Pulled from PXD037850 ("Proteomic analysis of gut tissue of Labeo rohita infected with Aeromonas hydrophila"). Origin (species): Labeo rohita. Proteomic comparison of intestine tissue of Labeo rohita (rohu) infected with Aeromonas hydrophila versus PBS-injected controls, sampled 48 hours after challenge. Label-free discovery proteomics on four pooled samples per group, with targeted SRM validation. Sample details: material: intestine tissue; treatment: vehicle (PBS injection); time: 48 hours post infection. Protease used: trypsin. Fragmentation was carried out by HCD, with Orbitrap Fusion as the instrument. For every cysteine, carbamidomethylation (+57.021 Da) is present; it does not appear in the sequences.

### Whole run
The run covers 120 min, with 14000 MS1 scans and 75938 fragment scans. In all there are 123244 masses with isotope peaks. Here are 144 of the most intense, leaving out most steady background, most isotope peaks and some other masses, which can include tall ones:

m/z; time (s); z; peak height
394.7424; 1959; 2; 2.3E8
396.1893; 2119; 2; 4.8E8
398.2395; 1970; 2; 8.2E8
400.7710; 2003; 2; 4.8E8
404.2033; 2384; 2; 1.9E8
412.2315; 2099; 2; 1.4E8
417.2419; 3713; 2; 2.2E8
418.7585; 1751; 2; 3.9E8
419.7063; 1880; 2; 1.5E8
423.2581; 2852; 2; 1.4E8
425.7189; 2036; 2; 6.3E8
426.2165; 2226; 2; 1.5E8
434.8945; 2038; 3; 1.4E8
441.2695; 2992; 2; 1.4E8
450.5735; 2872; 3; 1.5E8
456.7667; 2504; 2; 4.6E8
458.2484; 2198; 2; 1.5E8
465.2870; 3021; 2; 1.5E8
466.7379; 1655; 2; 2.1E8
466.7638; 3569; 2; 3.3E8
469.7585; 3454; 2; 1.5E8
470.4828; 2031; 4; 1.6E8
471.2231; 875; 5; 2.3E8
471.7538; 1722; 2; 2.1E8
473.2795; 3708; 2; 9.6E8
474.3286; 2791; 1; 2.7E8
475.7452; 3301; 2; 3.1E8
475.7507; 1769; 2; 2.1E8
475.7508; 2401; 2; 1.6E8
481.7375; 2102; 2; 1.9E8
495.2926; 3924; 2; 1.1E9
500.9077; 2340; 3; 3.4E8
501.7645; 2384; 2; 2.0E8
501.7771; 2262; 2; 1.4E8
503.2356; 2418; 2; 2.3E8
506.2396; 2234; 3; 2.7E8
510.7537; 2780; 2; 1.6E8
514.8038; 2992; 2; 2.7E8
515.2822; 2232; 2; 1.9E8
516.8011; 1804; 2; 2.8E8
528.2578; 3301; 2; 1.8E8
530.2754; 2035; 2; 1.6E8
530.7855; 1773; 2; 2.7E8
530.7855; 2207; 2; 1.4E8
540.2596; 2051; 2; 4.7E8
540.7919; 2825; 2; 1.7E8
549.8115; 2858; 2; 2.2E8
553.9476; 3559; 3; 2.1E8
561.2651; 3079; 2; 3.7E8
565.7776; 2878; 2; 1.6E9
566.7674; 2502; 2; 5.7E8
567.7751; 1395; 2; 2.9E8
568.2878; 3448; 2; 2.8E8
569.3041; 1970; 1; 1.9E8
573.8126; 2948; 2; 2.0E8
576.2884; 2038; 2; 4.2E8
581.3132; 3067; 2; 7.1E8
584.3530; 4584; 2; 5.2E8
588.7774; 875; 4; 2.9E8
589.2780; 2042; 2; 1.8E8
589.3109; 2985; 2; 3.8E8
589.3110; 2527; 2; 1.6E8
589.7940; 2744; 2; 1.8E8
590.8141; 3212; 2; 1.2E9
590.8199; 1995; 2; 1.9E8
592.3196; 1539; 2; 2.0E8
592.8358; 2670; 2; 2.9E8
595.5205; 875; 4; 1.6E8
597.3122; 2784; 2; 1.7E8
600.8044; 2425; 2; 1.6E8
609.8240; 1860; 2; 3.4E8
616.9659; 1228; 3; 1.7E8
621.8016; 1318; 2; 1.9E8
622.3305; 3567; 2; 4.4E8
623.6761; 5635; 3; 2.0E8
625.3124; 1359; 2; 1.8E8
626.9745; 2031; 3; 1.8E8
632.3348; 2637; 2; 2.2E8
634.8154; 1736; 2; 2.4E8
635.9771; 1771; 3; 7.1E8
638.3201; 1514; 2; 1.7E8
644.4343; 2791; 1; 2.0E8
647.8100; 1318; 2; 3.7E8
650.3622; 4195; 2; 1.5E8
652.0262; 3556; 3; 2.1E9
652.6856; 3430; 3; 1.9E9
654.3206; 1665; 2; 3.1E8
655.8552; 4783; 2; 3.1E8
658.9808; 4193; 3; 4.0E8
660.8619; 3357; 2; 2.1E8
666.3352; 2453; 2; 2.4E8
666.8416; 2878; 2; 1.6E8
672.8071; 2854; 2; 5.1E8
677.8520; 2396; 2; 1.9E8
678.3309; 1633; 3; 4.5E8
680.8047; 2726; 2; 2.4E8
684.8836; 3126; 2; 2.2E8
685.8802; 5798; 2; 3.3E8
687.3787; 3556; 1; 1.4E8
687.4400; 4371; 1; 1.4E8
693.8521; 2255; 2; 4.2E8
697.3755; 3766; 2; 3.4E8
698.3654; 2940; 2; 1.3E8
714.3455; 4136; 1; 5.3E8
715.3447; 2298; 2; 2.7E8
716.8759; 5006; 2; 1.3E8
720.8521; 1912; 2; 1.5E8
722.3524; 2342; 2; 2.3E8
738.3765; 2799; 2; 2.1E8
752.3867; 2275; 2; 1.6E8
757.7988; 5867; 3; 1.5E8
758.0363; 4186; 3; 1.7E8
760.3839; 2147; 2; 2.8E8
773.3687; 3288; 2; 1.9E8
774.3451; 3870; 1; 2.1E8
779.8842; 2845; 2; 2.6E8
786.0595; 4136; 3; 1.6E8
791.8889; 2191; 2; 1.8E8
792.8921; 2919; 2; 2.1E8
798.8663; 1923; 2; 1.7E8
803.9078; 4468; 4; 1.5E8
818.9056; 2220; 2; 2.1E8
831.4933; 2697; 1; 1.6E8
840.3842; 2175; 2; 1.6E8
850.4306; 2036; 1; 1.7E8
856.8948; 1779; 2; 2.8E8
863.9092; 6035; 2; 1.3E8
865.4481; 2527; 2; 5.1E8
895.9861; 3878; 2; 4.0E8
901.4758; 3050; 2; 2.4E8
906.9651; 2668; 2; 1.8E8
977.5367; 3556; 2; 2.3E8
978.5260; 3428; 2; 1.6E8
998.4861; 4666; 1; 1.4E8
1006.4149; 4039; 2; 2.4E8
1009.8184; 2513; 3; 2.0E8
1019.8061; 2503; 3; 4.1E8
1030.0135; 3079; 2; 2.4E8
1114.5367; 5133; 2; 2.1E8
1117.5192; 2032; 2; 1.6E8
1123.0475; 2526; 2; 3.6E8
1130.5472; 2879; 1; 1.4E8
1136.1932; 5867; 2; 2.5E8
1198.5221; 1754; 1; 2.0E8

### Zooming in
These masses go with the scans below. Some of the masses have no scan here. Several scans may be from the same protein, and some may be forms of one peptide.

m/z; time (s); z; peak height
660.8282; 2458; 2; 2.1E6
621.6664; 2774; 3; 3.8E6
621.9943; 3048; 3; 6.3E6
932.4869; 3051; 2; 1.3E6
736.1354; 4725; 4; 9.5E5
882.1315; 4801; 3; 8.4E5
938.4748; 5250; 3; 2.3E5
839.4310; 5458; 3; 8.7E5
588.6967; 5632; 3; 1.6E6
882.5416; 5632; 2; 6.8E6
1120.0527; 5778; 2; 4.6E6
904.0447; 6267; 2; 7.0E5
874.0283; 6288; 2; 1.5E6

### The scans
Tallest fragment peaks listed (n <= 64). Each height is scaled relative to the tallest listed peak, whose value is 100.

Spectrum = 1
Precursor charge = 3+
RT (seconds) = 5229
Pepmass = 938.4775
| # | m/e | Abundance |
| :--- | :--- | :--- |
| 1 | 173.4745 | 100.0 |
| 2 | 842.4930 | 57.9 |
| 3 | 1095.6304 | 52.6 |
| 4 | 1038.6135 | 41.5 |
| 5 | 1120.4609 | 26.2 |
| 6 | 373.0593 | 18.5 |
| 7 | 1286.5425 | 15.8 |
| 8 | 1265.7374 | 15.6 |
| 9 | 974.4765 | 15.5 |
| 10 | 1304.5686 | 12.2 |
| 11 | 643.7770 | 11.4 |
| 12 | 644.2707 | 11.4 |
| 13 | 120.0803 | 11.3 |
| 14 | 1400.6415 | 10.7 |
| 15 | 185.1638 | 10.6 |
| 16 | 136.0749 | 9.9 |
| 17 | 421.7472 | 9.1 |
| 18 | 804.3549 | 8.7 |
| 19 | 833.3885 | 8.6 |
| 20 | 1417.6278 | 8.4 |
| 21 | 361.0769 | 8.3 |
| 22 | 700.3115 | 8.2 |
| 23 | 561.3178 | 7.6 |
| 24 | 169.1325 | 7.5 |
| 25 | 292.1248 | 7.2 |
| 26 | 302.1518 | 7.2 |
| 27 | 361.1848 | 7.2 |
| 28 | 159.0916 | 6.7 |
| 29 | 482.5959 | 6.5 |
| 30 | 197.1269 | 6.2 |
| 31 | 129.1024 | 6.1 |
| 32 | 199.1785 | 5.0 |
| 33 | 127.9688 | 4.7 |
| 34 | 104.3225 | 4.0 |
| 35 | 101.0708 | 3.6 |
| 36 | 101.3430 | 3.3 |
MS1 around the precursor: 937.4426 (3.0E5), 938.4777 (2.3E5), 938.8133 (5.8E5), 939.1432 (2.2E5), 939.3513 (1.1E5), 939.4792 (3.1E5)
Likeliest peptide: IVSYHTSGCDPSIMGIGPVPAITEALK
Certainty: high, 90%
Close rivals: none
Peak annotations:
- 561.3178: y5
- 842.4930: y8
- 421.7472: y8++
- 1038.6135: y10
- 1095.6304: y11
- 1265.7374: y13
- 1120.4609: b10
- 1417.6278: b13
- 129.1024: y1-H2O
- 1286.5425: b12-H2O
- 643.7770: b12-H2O++
- 700.3115: b13-H2O++
- 185.1638: a2
- 169.1325: int PV-CO
- 197.1269: int PV
- 302.1518: int IMG
- 136.0749: immonium Y

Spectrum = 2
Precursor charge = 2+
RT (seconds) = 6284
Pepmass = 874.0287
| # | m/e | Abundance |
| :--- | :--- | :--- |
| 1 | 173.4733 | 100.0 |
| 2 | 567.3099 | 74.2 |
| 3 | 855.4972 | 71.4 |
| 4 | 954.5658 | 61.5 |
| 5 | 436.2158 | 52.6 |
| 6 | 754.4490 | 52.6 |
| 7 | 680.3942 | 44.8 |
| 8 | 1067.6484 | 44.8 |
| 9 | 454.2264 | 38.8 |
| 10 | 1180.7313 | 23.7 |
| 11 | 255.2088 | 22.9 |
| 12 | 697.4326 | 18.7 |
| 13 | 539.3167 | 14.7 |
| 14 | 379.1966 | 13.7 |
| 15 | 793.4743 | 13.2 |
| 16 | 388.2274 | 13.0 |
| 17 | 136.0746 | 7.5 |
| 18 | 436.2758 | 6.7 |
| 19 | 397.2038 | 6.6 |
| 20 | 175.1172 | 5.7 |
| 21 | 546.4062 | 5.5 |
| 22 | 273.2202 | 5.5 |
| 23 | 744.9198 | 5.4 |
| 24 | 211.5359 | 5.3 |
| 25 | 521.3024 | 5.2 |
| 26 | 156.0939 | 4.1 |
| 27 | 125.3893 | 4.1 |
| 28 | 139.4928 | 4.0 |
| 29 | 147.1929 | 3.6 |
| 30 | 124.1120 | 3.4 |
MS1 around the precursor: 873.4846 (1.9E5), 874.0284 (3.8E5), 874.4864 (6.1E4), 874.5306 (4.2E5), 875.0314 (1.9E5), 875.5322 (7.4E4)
Likeliest peptide: (-17.03)-QLATGLLLVTGPLVVNR
Certainty: very high, 99%
Close rivals: none
Peak annotations:
- 175.1172: y1
- 388.2274: y3
- 697.4326: y6
- 754.4490: y7
- 855.4972: y8
- 954.5658: y9
- 1067.6484: y10
- 1180.7313: y11
- 397.2038: b4
- 454.2264: b5
- 567.3099: b6
- 680.3942: b7
- 793.4743: b8
- 379.1966: b4-H2O
- 436.2158: b5-H2O
- 539.3167: a6

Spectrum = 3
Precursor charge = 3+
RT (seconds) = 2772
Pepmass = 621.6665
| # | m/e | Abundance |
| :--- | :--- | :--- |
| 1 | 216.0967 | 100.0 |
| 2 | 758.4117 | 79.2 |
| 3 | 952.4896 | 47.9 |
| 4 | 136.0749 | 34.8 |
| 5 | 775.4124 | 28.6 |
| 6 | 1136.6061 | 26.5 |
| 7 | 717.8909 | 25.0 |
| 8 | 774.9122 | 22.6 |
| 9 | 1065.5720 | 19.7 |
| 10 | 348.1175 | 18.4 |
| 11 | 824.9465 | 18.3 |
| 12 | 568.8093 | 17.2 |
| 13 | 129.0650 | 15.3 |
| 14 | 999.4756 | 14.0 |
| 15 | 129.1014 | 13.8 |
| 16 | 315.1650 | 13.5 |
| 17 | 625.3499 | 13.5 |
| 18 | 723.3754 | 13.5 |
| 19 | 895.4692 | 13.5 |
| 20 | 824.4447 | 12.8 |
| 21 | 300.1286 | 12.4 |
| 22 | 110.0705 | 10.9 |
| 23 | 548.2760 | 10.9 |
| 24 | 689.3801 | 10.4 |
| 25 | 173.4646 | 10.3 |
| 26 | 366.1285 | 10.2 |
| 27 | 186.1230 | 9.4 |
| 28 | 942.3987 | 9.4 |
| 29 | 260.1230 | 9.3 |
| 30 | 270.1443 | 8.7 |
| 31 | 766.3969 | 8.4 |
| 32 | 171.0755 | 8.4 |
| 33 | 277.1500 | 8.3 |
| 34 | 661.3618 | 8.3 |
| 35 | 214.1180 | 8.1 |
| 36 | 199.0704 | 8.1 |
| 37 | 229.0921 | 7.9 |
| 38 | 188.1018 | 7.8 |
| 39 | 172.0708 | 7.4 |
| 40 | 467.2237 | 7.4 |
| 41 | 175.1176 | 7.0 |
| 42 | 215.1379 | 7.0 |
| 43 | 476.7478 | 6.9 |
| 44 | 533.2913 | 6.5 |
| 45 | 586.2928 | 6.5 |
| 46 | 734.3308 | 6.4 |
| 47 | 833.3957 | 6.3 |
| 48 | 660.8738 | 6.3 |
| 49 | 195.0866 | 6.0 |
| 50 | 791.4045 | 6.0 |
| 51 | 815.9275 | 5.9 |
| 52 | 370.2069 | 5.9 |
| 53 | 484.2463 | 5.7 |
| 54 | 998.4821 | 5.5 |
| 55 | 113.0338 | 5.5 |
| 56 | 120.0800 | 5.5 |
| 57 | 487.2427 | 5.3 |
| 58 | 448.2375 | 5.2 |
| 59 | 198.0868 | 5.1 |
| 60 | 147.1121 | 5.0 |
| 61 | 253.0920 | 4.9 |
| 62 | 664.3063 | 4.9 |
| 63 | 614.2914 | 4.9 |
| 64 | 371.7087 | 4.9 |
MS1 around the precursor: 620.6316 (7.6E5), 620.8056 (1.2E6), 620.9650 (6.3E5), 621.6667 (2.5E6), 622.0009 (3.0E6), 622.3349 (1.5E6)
Likeliest peptide: TNVNGGAIAIGHPLGASGTR
Certainty: very high, 99%
Close rivals: none
Peak annotations:
- 175.1176: y1
- 548.2760: y6
- 661.3618: y7
- 758.4117: y8
- 895.4692: y9
- 448.2375: y9++
- 952.4896: y10
- 476.7478: y10++
- 1065.5720: y11
- 533.2913: y11++
- 1136.6061: y12
- 568.8093: y12++
- 625.3499: y13++
- 660.8738: y14++
- 689.3801: y15++
- 717.8909: y16++
- 774.9122: y17++
- 824.4447: y18++
- 216.0967: b2
- 315.1650: b3
- 614.2914: b7
- 766.3969: y17-NH3++
- 815.9275: y18-NH3++
- 198.0868: b2-H2O
- 199.0704: b2-NH3
- 188.1018: a2
- 586.2928: a7
- 129.0650: int GA
- 172.0708: int NG
- 186.1230: int NV-CO
- 195.0866: int GH
- 214.1180: int NV
- 229.0921: int NGG
- 300.1286: int NGGA
- 110.0705: immonium H
- 775.4124: y17++ 13C
- 824.9465: y18++ 13C

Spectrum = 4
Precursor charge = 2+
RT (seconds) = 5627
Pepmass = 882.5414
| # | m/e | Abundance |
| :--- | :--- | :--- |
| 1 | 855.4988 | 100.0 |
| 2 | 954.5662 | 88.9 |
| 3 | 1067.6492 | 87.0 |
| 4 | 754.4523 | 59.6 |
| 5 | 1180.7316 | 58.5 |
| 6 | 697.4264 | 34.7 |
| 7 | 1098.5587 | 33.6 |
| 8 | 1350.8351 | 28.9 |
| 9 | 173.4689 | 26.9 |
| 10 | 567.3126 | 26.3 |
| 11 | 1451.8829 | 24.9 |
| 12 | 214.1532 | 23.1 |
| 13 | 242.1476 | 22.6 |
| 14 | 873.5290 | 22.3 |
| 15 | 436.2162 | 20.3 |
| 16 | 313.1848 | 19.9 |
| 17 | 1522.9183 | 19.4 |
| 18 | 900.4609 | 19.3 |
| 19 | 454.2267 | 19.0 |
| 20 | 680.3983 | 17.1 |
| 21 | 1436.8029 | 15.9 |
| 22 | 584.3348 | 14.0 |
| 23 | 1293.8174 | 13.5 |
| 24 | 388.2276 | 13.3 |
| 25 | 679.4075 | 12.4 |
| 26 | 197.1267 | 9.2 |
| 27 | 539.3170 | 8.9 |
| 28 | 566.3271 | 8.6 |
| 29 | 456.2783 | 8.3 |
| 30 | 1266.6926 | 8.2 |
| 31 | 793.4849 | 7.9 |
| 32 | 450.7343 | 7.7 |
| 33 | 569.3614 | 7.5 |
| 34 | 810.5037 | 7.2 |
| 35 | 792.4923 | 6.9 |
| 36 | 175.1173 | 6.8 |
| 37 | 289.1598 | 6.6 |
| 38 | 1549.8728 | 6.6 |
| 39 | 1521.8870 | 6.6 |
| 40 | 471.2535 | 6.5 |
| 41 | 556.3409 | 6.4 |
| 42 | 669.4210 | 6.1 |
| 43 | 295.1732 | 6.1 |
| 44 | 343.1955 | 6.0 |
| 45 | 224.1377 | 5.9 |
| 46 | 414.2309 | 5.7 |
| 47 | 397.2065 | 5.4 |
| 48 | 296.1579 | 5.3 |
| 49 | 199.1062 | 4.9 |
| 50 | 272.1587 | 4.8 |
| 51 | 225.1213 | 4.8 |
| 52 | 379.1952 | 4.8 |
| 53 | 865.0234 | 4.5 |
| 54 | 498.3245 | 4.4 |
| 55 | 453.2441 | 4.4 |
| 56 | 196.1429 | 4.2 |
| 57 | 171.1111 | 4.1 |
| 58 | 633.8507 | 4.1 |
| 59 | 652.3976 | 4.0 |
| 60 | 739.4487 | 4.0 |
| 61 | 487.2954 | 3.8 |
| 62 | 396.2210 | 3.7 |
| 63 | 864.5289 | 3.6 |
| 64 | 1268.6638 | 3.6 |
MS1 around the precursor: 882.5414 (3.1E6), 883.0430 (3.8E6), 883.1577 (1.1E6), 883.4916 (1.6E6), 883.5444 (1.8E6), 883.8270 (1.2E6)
Relative to scan 2, this peptide measures about 17.03 Da heavier. Shared peaks include that scan's y1, y3, y7, y8, y9 and y11. Shifted by that mass: that scan's b4 to 414.2309, b5 to 471.2535, b6 to 584.3348, b8 to 810.5037.
Likeliest peptide: QLATGLLLVTGPLVVNR
Certainty: high, 95%
Close rivals: QLATGLLLVTPGLVVNR - very low, 5%
The order of two neighbouring residues is in doubt.
Peak annotations, assuming the first:
- 175.1173: y1
- 289.1598: y2
- 388.2276: y3
- 487.2954: y4
- 754.4523: y7
- 855.4988: y8
- 954.5662: y9
- 1180.7316: y11
- 1293.8174: y12
- 1350.8351: y13
- 1451.8829: y14
- 1522.9183: y15
- 242.1476: b2
- 313.1848: b3
- 414.2309: b4
- 471.2535: b5
- 584.3348: b6
- 810.5037: b8
- 224.1377: b2-H2O
- 225.1213: b2-NH3
- 295.1732: b3-H2O
- 296.1579: b3-NH3
- 396.2210: b4-H2O
- 397.2065: b4-NH3
- 453.2441: b5-H2O
- 454.2267: b5-NH3
- 566.3271: b6-H2O
- 567.3126: b6-NH3
- 679.4075: b7-H2O
- 680.3983: b7-NH3
- 792.4923: b8-H2O
- 214.1532: a2
- 556.3409: a6
- 873.5290: precursor-H2O++
- 171.1111: int GL
- 272.1587: int TGL
- 343.1955: int LATG

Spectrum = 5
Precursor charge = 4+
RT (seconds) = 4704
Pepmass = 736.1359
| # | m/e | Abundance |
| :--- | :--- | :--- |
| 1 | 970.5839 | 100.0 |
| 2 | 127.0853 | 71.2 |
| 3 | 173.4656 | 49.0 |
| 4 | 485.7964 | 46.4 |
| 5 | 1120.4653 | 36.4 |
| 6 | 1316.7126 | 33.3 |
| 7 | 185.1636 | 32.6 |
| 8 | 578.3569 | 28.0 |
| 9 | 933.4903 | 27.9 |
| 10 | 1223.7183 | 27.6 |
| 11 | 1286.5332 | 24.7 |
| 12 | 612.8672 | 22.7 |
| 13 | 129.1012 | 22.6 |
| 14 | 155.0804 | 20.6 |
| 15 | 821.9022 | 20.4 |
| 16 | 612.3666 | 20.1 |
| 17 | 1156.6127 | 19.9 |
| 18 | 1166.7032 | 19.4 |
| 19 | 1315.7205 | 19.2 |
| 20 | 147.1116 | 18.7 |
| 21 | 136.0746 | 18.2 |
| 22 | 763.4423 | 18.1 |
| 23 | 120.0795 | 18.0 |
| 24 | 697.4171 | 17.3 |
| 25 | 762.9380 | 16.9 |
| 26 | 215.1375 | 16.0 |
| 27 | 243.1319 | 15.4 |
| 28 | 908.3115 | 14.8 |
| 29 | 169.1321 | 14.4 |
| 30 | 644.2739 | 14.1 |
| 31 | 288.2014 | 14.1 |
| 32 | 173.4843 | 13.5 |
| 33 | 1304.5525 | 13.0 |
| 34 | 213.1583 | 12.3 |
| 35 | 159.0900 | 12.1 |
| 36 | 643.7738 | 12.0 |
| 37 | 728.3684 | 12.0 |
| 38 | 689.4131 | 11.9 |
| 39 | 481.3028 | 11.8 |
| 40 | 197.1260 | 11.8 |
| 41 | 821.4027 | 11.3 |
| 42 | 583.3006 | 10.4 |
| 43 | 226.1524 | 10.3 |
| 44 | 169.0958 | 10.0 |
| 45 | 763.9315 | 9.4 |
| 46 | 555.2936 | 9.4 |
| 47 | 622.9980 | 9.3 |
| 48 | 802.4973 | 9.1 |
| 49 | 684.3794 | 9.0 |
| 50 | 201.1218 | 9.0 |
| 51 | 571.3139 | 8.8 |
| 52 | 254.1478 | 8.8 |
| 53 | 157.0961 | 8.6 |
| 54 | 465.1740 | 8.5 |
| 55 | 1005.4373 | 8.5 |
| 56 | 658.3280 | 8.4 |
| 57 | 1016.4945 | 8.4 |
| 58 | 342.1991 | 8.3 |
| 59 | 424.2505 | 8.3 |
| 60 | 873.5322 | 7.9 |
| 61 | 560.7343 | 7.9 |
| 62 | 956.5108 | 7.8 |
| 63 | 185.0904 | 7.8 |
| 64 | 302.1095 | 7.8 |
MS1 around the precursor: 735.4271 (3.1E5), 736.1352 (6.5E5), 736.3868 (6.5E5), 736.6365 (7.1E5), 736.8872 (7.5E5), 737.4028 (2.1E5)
Compared with scan 1, the neutral mass is about 128.10 Da heavier. Shared peaks include scan 1's b10. Moved by the same mass, divided by the ion's charge: scan 1's y5 to 689.4131 (y6 here), y8 to 970.5839 (y9 here), y8++ to 485.7964 (y9++ here), y10 to 1166.7032 (y11 here), y11 to 1223.7183 (y12 here).
Likeliest peptide: IVSYHTSGCDPSIMGIGPVPAITEALKK
Certainty: high, 90%
Close rivals: none
Peak annotations:
- 147.1116: y1
- 689.4131: y6
- 802.4973: y7
- 873.5322: y8
- 970.5839: y9
- 485.7964: y9++
- 1166.7032: y11
- 1223.7183: y12
- 612.3666: y12++
- 697.4171: y14++
- 762.9380: y15++
- 213.1583: b2
- 1005.4373: b9
- 1120.4653: b10
- 560.7343: b10++
- 1304.5525: b12
- 129.1012: y1-H2O
- 1286.5332: b12-H2O
- 643.7738: b12-H2O++
- 185.1636: a2
- 254.1478: int GPV
- 583.3006: int PAITEA
- 136.0746: immonium Y
- 612.8672: y12++ 13C
- 644.2739: b12-H2O++ 13C
- 763.4423: y15++ 13C

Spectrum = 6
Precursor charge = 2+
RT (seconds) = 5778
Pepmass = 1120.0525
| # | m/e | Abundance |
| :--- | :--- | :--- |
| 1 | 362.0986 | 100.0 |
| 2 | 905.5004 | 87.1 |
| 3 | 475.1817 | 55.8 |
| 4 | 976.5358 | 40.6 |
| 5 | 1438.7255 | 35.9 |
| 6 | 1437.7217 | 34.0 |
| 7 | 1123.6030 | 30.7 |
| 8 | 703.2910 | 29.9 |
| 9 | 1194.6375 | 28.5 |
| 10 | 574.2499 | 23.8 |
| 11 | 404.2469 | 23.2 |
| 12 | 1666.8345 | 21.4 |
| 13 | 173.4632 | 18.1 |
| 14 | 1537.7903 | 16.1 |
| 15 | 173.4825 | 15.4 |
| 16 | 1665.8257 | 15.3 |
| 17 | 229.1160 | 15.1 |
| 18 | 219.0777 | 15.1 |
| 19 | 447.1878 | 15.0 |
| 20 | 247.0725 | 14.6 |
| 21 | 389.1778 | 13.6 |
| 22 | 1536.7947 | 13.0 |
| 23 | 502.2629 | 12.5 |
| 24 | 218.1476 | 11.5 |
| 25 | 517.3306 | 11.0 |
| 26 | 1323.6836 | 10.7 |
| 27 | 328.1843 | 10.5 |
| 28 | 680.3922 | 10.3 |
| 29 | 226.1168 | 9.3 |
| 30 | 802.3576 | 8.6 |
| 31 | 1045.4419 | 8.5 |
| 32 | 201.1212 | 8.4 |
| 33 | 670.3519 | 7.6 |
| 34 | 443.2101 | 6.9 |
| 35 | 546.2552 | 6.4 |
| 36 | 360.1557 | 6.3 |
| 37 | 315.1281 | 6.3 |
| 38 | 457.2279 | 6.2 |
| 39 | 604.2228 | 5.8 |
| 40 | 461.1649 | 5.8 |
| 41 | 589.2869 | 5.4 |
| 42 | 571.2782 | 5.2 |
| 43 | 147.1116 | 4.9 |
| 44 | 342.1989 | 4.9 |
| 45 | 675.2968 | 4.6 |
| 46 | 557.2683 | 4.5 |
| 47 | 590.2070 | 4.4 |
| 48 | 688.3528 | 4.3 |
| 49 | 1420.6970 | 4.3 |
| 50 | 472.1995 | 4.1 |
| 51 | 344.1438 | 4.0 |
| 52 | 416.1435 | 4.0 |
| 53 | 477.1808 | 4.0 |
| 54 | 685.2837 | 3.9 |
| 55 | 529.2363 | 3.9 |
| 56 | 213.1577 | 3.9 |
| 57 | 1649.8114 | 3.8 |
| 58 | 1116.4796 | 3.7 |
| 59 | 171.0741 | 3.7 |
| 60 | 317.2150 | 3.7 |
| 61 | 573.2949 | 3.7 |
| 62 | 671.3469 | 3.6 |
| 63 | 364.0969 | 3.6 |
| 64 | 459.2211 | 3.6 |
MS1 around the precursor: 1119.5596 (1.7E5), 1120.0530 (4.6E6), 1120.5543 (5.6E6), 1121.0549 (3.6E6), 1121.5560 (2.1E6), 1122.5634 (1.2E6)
Likeliest peptide: DMDLVEVNEAFAPQYLSVAK
Certainty: very high, 99%
Close rivals: none
Peak annotations:
- 147.1116: y1
- 218.1476: y2
- 317.2150: y3
- 404.2469: y4
- 517.3306: y5
- 680.3922: y6
- 905.5004: y8
- 976.5358: y9
- 1123.6030: y10
- 1194.6375: y11
- 1323.6836: y12
- 1437.7217: y13
- 1536.7947: y14
- 1665.8257: y15
- 247.0725: b2
- 362.0986: b3
- 475.1817: b4
- 574.2499: b5
- 703.2910: b6
- 802.3576: b7
- 1045.4419: b9
- 1116.4796: b10
- 201.1212: y2-NH3
- 1420.6970: y13-NH3
- 685.2837: b6-H2O
- 219.0777: a2
- 447.1878: a4
- 546.2552: a5
- 675.2968: a6
- 213.1577: int LV
- 226.1168: int PQ
- 229.1160: int DL
- 315.1281: int NEA
- 328.1843: int DLV
- 342.1989: int LVE
- 360.1557: int MDL
- 389.1778: int PQY
- 457.2279: int DLVE
- 459.2211: int MDLV
- 472.1995: int EVNE
- 502.2629: int PQYL
- 1438.7255: y13 13C
- 1537.7903: y14 13C
- 1666.8345: y15 13C

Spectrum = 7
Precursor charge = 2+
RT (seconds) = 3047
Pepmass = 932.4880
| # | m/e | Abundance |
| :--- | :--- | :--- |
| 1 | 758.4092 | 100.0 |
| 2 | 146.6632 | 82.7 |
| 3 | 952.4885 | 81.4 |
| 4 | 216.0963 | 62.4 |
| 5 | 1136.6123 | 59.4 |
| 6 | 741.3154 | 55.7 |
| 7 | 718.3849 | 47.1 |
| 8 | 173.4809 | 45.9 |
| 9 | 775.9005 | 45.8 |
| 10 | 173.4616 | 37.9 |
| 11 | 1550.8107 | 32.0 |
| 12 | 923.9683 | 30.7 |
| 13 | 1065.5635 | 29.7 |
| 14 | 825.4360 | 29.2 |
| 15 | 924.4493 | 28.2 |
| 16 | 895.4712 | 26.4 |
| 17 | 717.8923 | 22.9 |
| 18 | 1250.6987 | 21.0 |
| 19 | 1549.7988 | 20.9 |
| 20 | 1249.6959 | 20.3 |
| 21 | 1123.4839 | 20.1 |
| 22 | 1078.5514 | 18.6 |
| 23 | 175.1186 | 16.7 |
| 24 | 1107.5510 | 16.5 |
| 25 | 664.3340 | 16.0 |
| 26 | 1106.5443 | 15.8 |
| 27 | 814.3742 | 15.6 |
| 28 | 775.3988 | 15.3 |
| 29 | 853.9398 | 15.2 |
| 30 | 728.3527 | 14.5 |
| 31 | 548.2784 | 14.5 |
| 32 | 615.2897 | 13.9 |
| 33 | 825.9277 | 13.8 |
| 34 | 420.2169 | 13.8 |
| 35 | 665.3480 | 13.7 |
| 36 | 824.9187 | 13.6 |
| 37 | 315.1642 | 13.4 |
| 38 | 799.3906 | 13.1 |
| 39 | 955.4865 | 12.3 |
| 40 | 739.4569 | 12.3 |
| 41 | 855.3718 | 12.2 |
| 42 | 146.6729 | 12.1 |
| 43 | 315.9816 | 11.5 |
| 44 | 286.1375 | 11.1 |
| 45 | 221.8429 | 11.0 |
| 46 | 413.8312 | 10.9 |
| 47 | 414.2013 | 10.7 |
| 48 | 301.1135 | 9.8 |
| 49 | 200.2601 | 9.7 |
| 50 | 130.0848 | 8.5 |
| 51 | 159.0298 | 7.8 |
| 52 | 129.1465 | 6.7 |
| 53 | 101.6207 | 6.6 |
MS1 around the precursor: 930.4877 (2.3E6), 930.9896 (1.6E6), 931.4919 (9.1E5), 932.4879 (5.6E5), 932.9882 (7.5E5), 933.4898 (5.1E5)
Relative to scan 3, this peptide measures about 0.98 Da heavier. Recurring here: that scan's y1, y6, y8, y9, y10, y11, y12 and y16++. Moved by the same mass, divided by the ion's charge: scan 3's y17++ to 775.3988.
Likeliest peptide: TNVN(+0.98)GGAIAIGHPLGASGTR
Certainty: high, 95%
Close rivals: none
Peak annotations:
- 175.1186: y1
- 420.2169: y4
- 548.2784: y6
- 758.4092: y8
- 895.4712: y9
- 952.4885: y10
- 1065.5635: y11
- 1136.6123: y12
- 1249.6959: y13
- 717.8923: y16++
- 1549.7988: y17
- 775.3988: y17++
- 216.0963: b2
- 315.1642: b3
- 728.3527: b8
- 799.3906: b9
- 1106.5443: b12
- 1078.5514: a12
- 923.9683: precursor-NH3++
- 301.1135: int N(+0.98)GGA
- 1107.5510: b12 13C
- 1250.6987: y13 13C
- 1550.8107: y17 13C

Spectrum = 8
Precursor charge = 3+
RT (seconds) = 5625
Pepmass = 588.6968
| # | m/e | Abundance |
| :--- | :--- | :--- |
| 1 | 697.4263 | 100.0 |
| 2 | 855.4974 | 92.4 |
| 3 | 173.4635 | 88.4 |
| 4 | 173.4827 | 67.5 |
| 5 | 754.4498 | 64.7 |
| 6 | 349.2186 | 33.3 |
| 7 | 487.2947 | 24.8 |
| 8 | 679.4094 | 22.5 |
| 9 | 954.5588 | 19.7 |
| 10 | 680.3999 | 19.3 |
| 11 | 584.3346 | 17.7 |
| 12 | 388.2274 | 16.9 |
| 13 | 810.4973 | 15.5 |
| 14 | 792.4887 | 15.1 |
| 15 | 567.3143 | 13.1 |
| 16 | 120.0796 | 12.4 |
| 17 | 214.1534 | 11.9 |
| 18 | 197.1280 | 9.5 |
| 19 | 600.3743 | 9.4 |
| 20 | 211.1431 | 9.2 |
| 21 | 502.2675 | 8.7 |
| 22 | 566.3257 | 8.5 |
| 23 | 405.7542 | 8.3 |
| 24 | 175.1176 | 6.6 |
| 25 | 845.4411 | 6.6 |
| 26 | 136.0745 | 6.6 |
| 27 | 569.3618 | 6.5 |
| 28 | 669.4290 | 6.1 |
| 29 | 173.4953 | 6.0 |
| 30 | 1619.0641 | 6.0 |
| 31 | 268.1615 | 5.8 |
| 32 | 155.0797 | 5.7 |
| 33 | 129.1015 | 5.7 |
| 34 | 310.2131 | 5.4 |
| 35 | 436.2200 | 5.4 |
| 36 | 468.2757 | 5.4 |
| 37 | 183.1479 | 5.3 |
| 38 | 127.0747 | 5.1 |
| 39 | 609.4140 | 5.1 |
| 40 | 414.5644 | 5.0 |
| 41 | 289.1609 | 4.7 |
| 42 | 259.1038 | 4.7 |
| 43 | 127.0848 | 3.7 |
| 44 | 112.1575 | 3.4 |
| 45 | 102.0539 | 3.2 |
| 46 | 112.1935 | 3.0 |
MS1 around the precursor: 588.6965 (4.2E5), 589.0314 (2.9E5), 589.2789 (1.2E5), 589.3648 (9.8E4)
The same neutral mass as scan 4, in a different charge state and at about the same time. Shared peaks include scan 4's b8, y1, y2, y3, y4, y7, y8 and y9.
Likeliest peptide: QLATGLLLVTGPLVVNR
Certainty: very high, 99%
Close rivals: none
Peak annotations:
- 175.1176: y1
- 289.1609: y2
- 388.2274: y3
- 487.2947: y4
- 600.3743: y5
- 349.2186: y6++
- 754.4498: y7
- 855.4974: y8
- 954.5588: y9
- 584.3346: b6
- 810.4973: b8
- 566.3257: b6-H2O
- 567.3143: b6-NH3
- 679.4094: b7-H2O
- 792.4887: b8-H2O
- 214.1534: a2
- 127.0848: int GP-CO
- 155.0797: int GP
- 183.1479: int PL-CO
- 211.1431: int PL
- 268.1615: int GPL

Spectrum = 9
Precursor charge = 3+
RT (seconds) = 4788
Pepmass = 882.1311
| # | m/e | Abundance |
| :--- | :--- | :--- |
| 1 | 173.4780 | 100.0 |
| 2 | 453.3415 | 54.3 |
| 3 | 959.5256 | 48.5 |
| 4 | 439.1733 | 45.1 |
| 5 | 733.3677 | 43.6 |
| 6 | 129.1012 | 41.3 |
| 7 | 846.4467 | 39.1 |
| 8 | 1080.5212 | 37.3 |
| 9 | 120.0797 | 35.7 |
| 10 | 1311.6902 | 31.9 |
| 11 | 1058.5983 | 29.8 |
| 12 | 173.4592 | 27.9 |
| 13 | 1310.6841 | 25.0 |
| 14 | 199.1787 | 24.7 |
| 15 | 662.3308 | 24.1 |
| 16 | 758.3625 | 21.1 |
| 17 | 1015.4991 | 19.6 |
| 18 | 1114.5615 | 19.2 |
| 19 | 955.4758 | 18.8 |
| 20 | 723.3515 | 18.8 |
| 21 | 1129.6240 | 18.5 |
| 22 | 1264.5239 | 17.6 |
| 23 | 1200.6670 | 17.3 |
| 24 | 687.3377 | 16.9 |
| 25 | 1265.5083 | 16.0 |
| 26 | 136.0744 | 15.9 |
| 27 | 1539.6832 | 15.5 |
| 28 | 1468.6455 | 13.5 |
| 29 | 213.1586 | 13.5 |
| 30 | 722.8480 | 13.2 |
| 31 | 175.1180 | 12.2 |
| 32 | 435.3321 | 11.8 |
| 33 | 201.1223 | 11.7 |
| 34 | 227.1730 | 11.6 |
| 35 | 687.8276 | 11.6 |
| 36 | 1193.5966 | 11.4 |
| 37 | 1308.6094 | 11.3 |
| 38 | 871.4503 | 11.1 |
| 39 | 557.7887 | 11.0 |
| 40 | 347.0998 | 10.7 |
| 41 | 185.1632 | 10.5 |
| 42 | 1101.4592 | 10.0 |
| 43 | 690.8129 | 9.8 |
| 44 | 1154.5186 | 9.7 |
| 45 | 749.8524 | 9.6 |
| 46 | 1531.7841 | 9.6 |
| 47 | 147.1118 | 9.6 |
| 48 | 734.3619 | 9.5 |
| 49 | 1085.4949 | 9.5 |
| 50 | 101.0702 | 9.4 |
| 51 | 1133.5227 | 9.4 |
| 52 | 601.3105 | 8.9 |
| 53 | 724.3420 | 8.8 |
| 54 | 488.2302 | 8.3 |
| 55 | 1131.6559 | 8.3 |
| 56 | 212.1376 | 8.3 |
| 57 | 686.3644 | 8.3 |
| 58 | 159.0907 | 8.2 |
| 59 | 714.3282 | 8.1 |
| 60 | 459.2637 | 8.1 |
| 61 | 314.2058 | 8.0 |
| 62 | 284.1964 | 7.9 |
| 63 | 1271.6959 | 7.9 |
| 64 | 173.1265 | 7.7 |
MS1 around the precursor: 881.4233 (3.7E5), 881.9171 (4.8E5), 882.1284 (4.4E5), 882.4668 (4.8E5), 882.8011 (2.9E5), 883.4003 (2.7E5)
Likeliest peptide: KGGTVTAANASGVSDGAAAVIIASEDALK
Certainty: high, 90%
Close rivals: none
Peak annotations:
- 147.1118: y1
- 662.3308: y6
- 733.3677: y7
- 846.4467: y8
- 959.5256: y9
- 1058.5983: y10
- 1129.6240: y11
- 1200.6670: y12
- 1271.6959: y13
- 686.3644: b8
- 871.4503: b10
- 1015.4991: b12
- 1114.5615: b13
- 557.7887: b13++
- 601.3105: b14++
- 687.3377: b16++
- 722.8480: b17++
- 758.3625: b18++
- 129.1012: y1-H2O
- 314.2058: y3-NH3
- 1311.6902: y14-NH3
- 714.3282: b17-NH3++
- 749.8524: b18-NH3++
- 723.3515: b17++ 13C

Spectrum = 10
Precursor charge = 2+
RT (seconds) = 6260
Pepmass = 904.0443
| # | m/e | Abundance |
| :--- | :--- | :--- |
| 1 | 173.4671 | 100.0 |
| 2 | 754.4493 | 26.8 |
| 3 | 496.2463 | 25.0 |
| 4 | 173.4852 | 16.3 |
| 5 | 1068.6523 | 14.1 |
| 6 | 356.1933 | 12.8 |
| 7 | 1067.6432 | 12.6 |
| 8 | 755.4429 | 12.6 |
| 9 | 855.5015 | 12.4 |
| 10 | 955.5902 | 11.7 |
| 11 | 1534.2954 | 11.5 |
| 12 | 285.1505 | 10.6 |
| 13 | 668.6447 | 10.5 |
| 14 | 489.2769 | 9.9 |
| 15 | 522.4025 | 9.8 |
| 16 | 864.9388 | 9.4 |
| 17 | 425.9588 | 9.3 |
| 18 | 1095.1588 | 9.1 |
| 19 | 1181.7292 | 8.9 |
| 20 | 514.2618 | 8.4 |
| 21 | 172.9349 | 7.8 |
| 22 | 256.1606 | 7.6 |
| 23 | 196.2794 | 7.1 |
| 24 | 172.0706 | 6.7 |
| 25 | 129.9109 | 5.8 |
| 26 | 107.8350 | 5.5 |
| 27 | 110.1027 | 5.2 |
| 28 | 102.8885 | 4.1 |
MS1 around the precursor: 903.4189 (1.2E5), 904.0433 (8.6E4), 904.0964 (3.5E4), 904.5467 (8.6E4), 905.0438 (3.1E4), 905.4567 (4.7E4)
Likeliest peptide: (+43.01)-QLATGLLLVTGPLVVNR
Certainty: low, 40%
Close rivals: none
Peak annotations:
- 754.4493: y7
- 855.5015: y8
- 1067.6432: y10
- 172.0706: b1
- 285.1505: b2
- 356.1933: b3
- 514.2618: b5
- 496.2463: b5-H2O
- 1068.6523: y10 13C

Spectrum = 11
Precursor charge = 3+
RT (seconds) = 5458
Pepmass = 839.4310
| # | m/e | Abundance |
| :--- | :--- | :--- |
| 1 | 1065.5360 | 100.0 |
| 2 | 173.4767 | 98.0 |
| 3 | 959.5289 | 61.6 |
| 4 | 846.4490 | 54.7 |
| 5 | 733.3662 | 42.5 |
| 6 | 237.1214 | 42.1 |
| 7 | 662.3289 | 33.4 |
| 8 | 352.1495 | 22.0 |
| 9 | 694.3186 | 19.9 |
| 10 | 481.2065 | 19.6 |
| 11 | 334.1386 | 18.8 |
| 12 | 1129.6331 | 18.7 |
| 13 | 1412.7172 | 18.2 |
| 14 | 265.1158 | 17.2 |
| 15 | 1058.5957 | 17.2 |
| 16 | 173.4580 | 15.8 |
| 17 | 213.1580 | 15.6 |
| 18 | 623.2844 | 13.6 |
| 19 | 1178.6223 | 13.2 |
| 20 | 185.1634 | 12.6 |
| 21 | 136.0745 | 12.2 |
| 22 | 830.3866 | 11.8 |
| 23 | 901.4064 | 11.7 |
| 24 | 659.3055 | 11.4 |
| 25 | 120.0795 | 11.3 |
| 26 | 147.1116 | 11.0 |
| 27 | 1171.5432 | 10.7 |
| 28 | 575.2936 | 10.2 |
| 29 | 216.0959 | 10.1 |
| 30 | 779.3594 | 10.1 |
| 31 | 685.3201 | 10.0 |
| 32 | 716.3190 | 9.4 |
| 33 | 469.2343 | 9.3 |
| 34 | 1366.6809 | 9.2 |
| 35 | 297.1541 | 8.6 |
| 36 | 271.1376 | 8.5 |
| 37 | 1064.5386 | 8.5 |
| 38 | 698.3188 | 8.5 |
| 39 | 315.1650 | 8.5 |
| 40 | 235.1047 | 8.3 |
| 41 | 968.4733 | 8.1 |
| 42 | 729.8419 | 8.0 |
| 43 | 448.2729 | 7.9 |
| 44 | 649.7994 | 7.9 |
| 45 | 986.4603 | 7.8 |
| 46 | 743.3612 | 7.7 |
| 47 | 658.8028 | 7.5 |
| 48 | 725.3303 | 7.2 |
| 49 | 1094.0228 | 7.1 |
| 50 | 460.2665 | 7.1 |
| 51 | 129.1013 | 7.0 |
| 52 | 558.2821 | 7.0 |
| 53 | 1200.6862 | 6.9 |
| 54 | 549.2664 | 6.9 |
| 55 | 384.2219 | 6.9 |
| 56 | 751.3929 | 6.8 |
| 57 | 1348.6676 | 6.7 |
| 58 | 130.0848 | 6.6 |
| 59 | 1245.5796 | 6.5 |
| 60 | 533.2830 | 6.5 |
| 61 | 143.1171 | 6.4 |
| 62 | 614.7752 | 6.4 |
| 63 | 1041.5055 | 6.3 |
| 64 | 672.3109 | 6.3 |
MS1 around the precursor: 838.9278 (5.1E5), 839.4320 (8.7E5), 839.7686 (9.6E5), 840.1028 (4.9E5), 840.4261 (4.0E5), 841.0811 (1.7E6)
Relative to scan 9, the neutral mass is about 128.10 Da lighter. The peaks in common include that scan's y1, y6, y7, y8, y9, y10, y11 and y12. Shifted by that mass: that scan's b10 to 743.3612 (b9 here).
Likeliest peptide: GGTVTAANASGVSDGAAAVIIASEDALK
Certainty: very high, 99%
Close rivals: none
Peak annotations:
- 147.1116: y1
- 575.2936: y5
- 662.3289: y6
- 733.3662: y7
- 846.4490: y8
- 959.5289: y9
- 1058.5957: y10
- 1129.6331: y11
- 1200.6862: y12
- 216.0959: b3
- 315.1650: b4
- 558.2821: b7
- 743.3612: b9
- 830.3866: b10
- 129.1013: y1-H2O
- 130.0848: y1-NH3
- 297.1541: b4-H2O
- 469.2343: b6-H2O
- 968.4733: b12-H2O
- 271.1376: int GAAA

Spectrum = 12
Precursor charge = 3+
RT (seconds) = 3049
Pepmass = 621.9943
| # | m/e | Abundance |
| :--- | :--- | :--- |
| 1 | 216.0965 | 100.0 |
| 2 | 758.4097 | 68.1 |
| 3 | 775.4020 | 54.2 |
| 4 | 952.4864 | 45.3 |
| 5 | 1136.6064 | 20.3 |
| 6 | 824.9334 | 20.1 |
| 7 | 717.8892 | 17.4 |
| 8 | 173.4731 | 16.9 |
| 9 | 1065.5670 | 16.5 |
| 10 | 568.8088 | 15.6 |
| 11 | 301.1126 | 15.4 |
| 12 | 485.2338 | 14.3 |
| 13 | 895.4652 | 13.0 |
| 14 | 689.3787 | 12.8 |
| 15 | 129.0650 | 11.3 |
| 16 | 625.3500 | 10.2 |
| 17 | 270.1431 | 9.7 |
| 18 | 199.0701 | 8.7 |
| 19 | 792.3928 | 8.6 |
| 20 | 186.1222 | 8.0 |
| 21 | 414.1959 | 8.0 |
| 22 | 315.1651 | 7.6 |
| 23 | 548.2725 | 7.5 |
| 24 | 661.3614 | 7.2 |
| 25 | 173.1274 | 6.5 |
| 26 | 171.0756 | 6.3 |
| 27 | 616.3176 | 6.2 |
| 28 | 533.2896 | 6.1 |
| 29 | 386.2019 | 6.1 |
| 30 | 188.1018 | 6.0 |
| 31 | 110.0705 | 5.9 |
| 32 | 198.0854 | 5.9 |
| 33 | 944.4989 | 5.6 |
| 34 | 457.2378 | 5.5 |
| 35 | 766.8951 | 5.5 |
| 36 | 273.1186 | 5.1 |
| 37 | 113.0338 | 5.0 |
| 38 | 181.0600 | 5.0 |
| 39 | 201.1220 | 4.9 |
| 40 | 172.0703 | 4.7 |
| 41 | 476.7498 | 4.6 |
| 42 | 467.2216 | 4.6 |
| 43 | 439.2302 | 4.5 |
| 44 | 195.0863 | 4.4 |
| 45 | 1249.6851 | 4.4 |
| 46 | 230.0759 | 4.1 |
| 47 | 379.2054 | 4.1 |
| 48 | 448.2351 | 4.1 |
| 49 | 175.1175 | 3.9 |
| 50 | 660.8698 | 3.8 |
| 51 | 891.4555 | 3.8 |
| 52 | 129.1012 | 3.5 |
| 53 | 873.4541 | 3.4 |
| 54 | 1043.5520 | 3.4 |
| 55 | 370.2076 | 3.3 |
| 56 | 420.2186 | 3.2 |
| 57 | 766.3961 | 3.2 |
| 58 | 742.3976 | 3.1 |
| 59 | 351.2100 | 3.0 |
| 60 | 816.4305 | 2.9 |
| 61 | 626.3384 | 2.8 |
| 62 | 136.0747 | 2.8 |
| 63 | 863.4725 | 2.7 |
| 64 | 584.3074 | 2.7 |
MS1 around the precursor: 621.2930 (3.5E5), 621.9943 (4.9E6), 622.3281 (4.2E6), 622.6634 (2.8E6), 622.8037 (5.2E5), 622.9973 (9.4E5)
The same neutral mass as scan 7, in a different charge state and at about the same time. The peaks in common include that scan's y8, y9, y10, y11, y12, y13, y16++ and y17++.
Likeliest peptide: TNVN(+0.98)GGAIAIGHPLGASGTR
Certainty: very high, 99%
Close rivals: none
Peak annotations:
- 175.1175: y1
- 420.2186: y4
- 548.2725: y6
- 661.3614: y7
- 758.4097: y8
- 895.4652: y9
- 448.2351: y9++
- 952.4864: y10
- 476.7498: y10++
- 1065.5670: y11
- 533.2896: y11++
- 1136.6064: y12
- 568.8088: y12++
- 1249.6851: y13
- 625.3500: y13++
- 660.8698: y14++
- 689.3787: y15++
- 717.8892: y16++
- 775.4020: y17++
- 824.9334: y18++
- 216.0965: b2
- 315.1651: b3
- 766.3961: b17++
- 439.2302: y9-H2O++
- 766.8951: y17-NH3++
- 816.4305: y18-NH3++
- 873.4541: y19-NH3++
- 198.0854: b2-H2O
- 199.0701: b2-NH3
- 188.1018: a2
- 616.3176: precursor-NH3+++
- 129.0650: int GA
- 195.0863: int GH
- 230.0759: int N(+0.98)GG
- 273.1186: int GASG
- 301.1126: int N(+0.98)GGA
- 379.2054: int AIGH
- 110.0705: immonium H

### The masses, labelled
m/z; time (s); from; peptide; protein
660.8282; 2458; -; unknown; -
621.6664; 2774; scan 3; TNVNGGAIAIGHPLGASGTR; Large ribosomal subunit protein eL6 (A0A498NHY4)
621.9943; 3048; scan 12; TNVN(+0.98)GGAIAIGHPLGASGTR; Large ribosomal subunit protein eL6 (A0A498NHY4)
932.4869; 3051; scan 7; TNVN(+0.98)GGAIAIGHPLGASGTR; Large ribosomal subunit protein eL6 (A0A498NHY4)
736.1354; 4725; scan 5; IVSYHTSGCDPSIMGIGPVPAITEALKK; Large ribosomal subunit protein eL6 (A0A498NHY4)
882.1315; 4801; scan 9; KGGTVTAANASGVSDGAAAVIIASEDALK; Large ribosomal subunit protein eL6 (A0A498NHY4)
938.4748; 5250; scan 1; IVSYHTSGCDPSIMGIGPVPAITEALK; Large ribosomal subunit protein eL6 (A0A498NHY4)
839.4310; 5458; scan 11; GGTVTAANASGVSDGAAAVIIASEDALK; Large ribosomal subunit protein eL6 (A0A498NHY4)
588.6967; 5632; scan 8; QLATGLLLVTGPLVVNR; Large ribosomal subunit protein eL6 (A0A498NHY4)
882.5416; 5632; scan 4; QLATGLLLVTGPLVVNR; Large ribosomal subunit protein eL6 (A0A498NHY4)
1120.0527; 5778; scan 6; DMDLVEVNEAFAPQYLSVAK; Large ribosomal subunit protein eL6 (A0A498NHY4)
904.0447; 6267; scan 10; (+43.01)-QLATGLLLVTGPLVVNR (only a guess); Large ribosomal subunit protein eL6 (A0A498NHY4), if the peptide is right
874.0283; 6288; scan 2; (-17.03)-QLATGLLLVTGPLVVNR; Large ribosomal subunit protein eL6 (A0A498NHY4)

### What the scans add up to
- Scans 1, 2, 3, 4, 5, 6, 7, 8, 9, 11 and 12: 7 peptides of Large ribosomal subunit protein eL6 (ROHU_016959, A0A498NHY4). These scans cover residues 241-269, 279-306, 313-332, 341-360 and 528-544 of its 649 residues. Scan 10 may belong here too.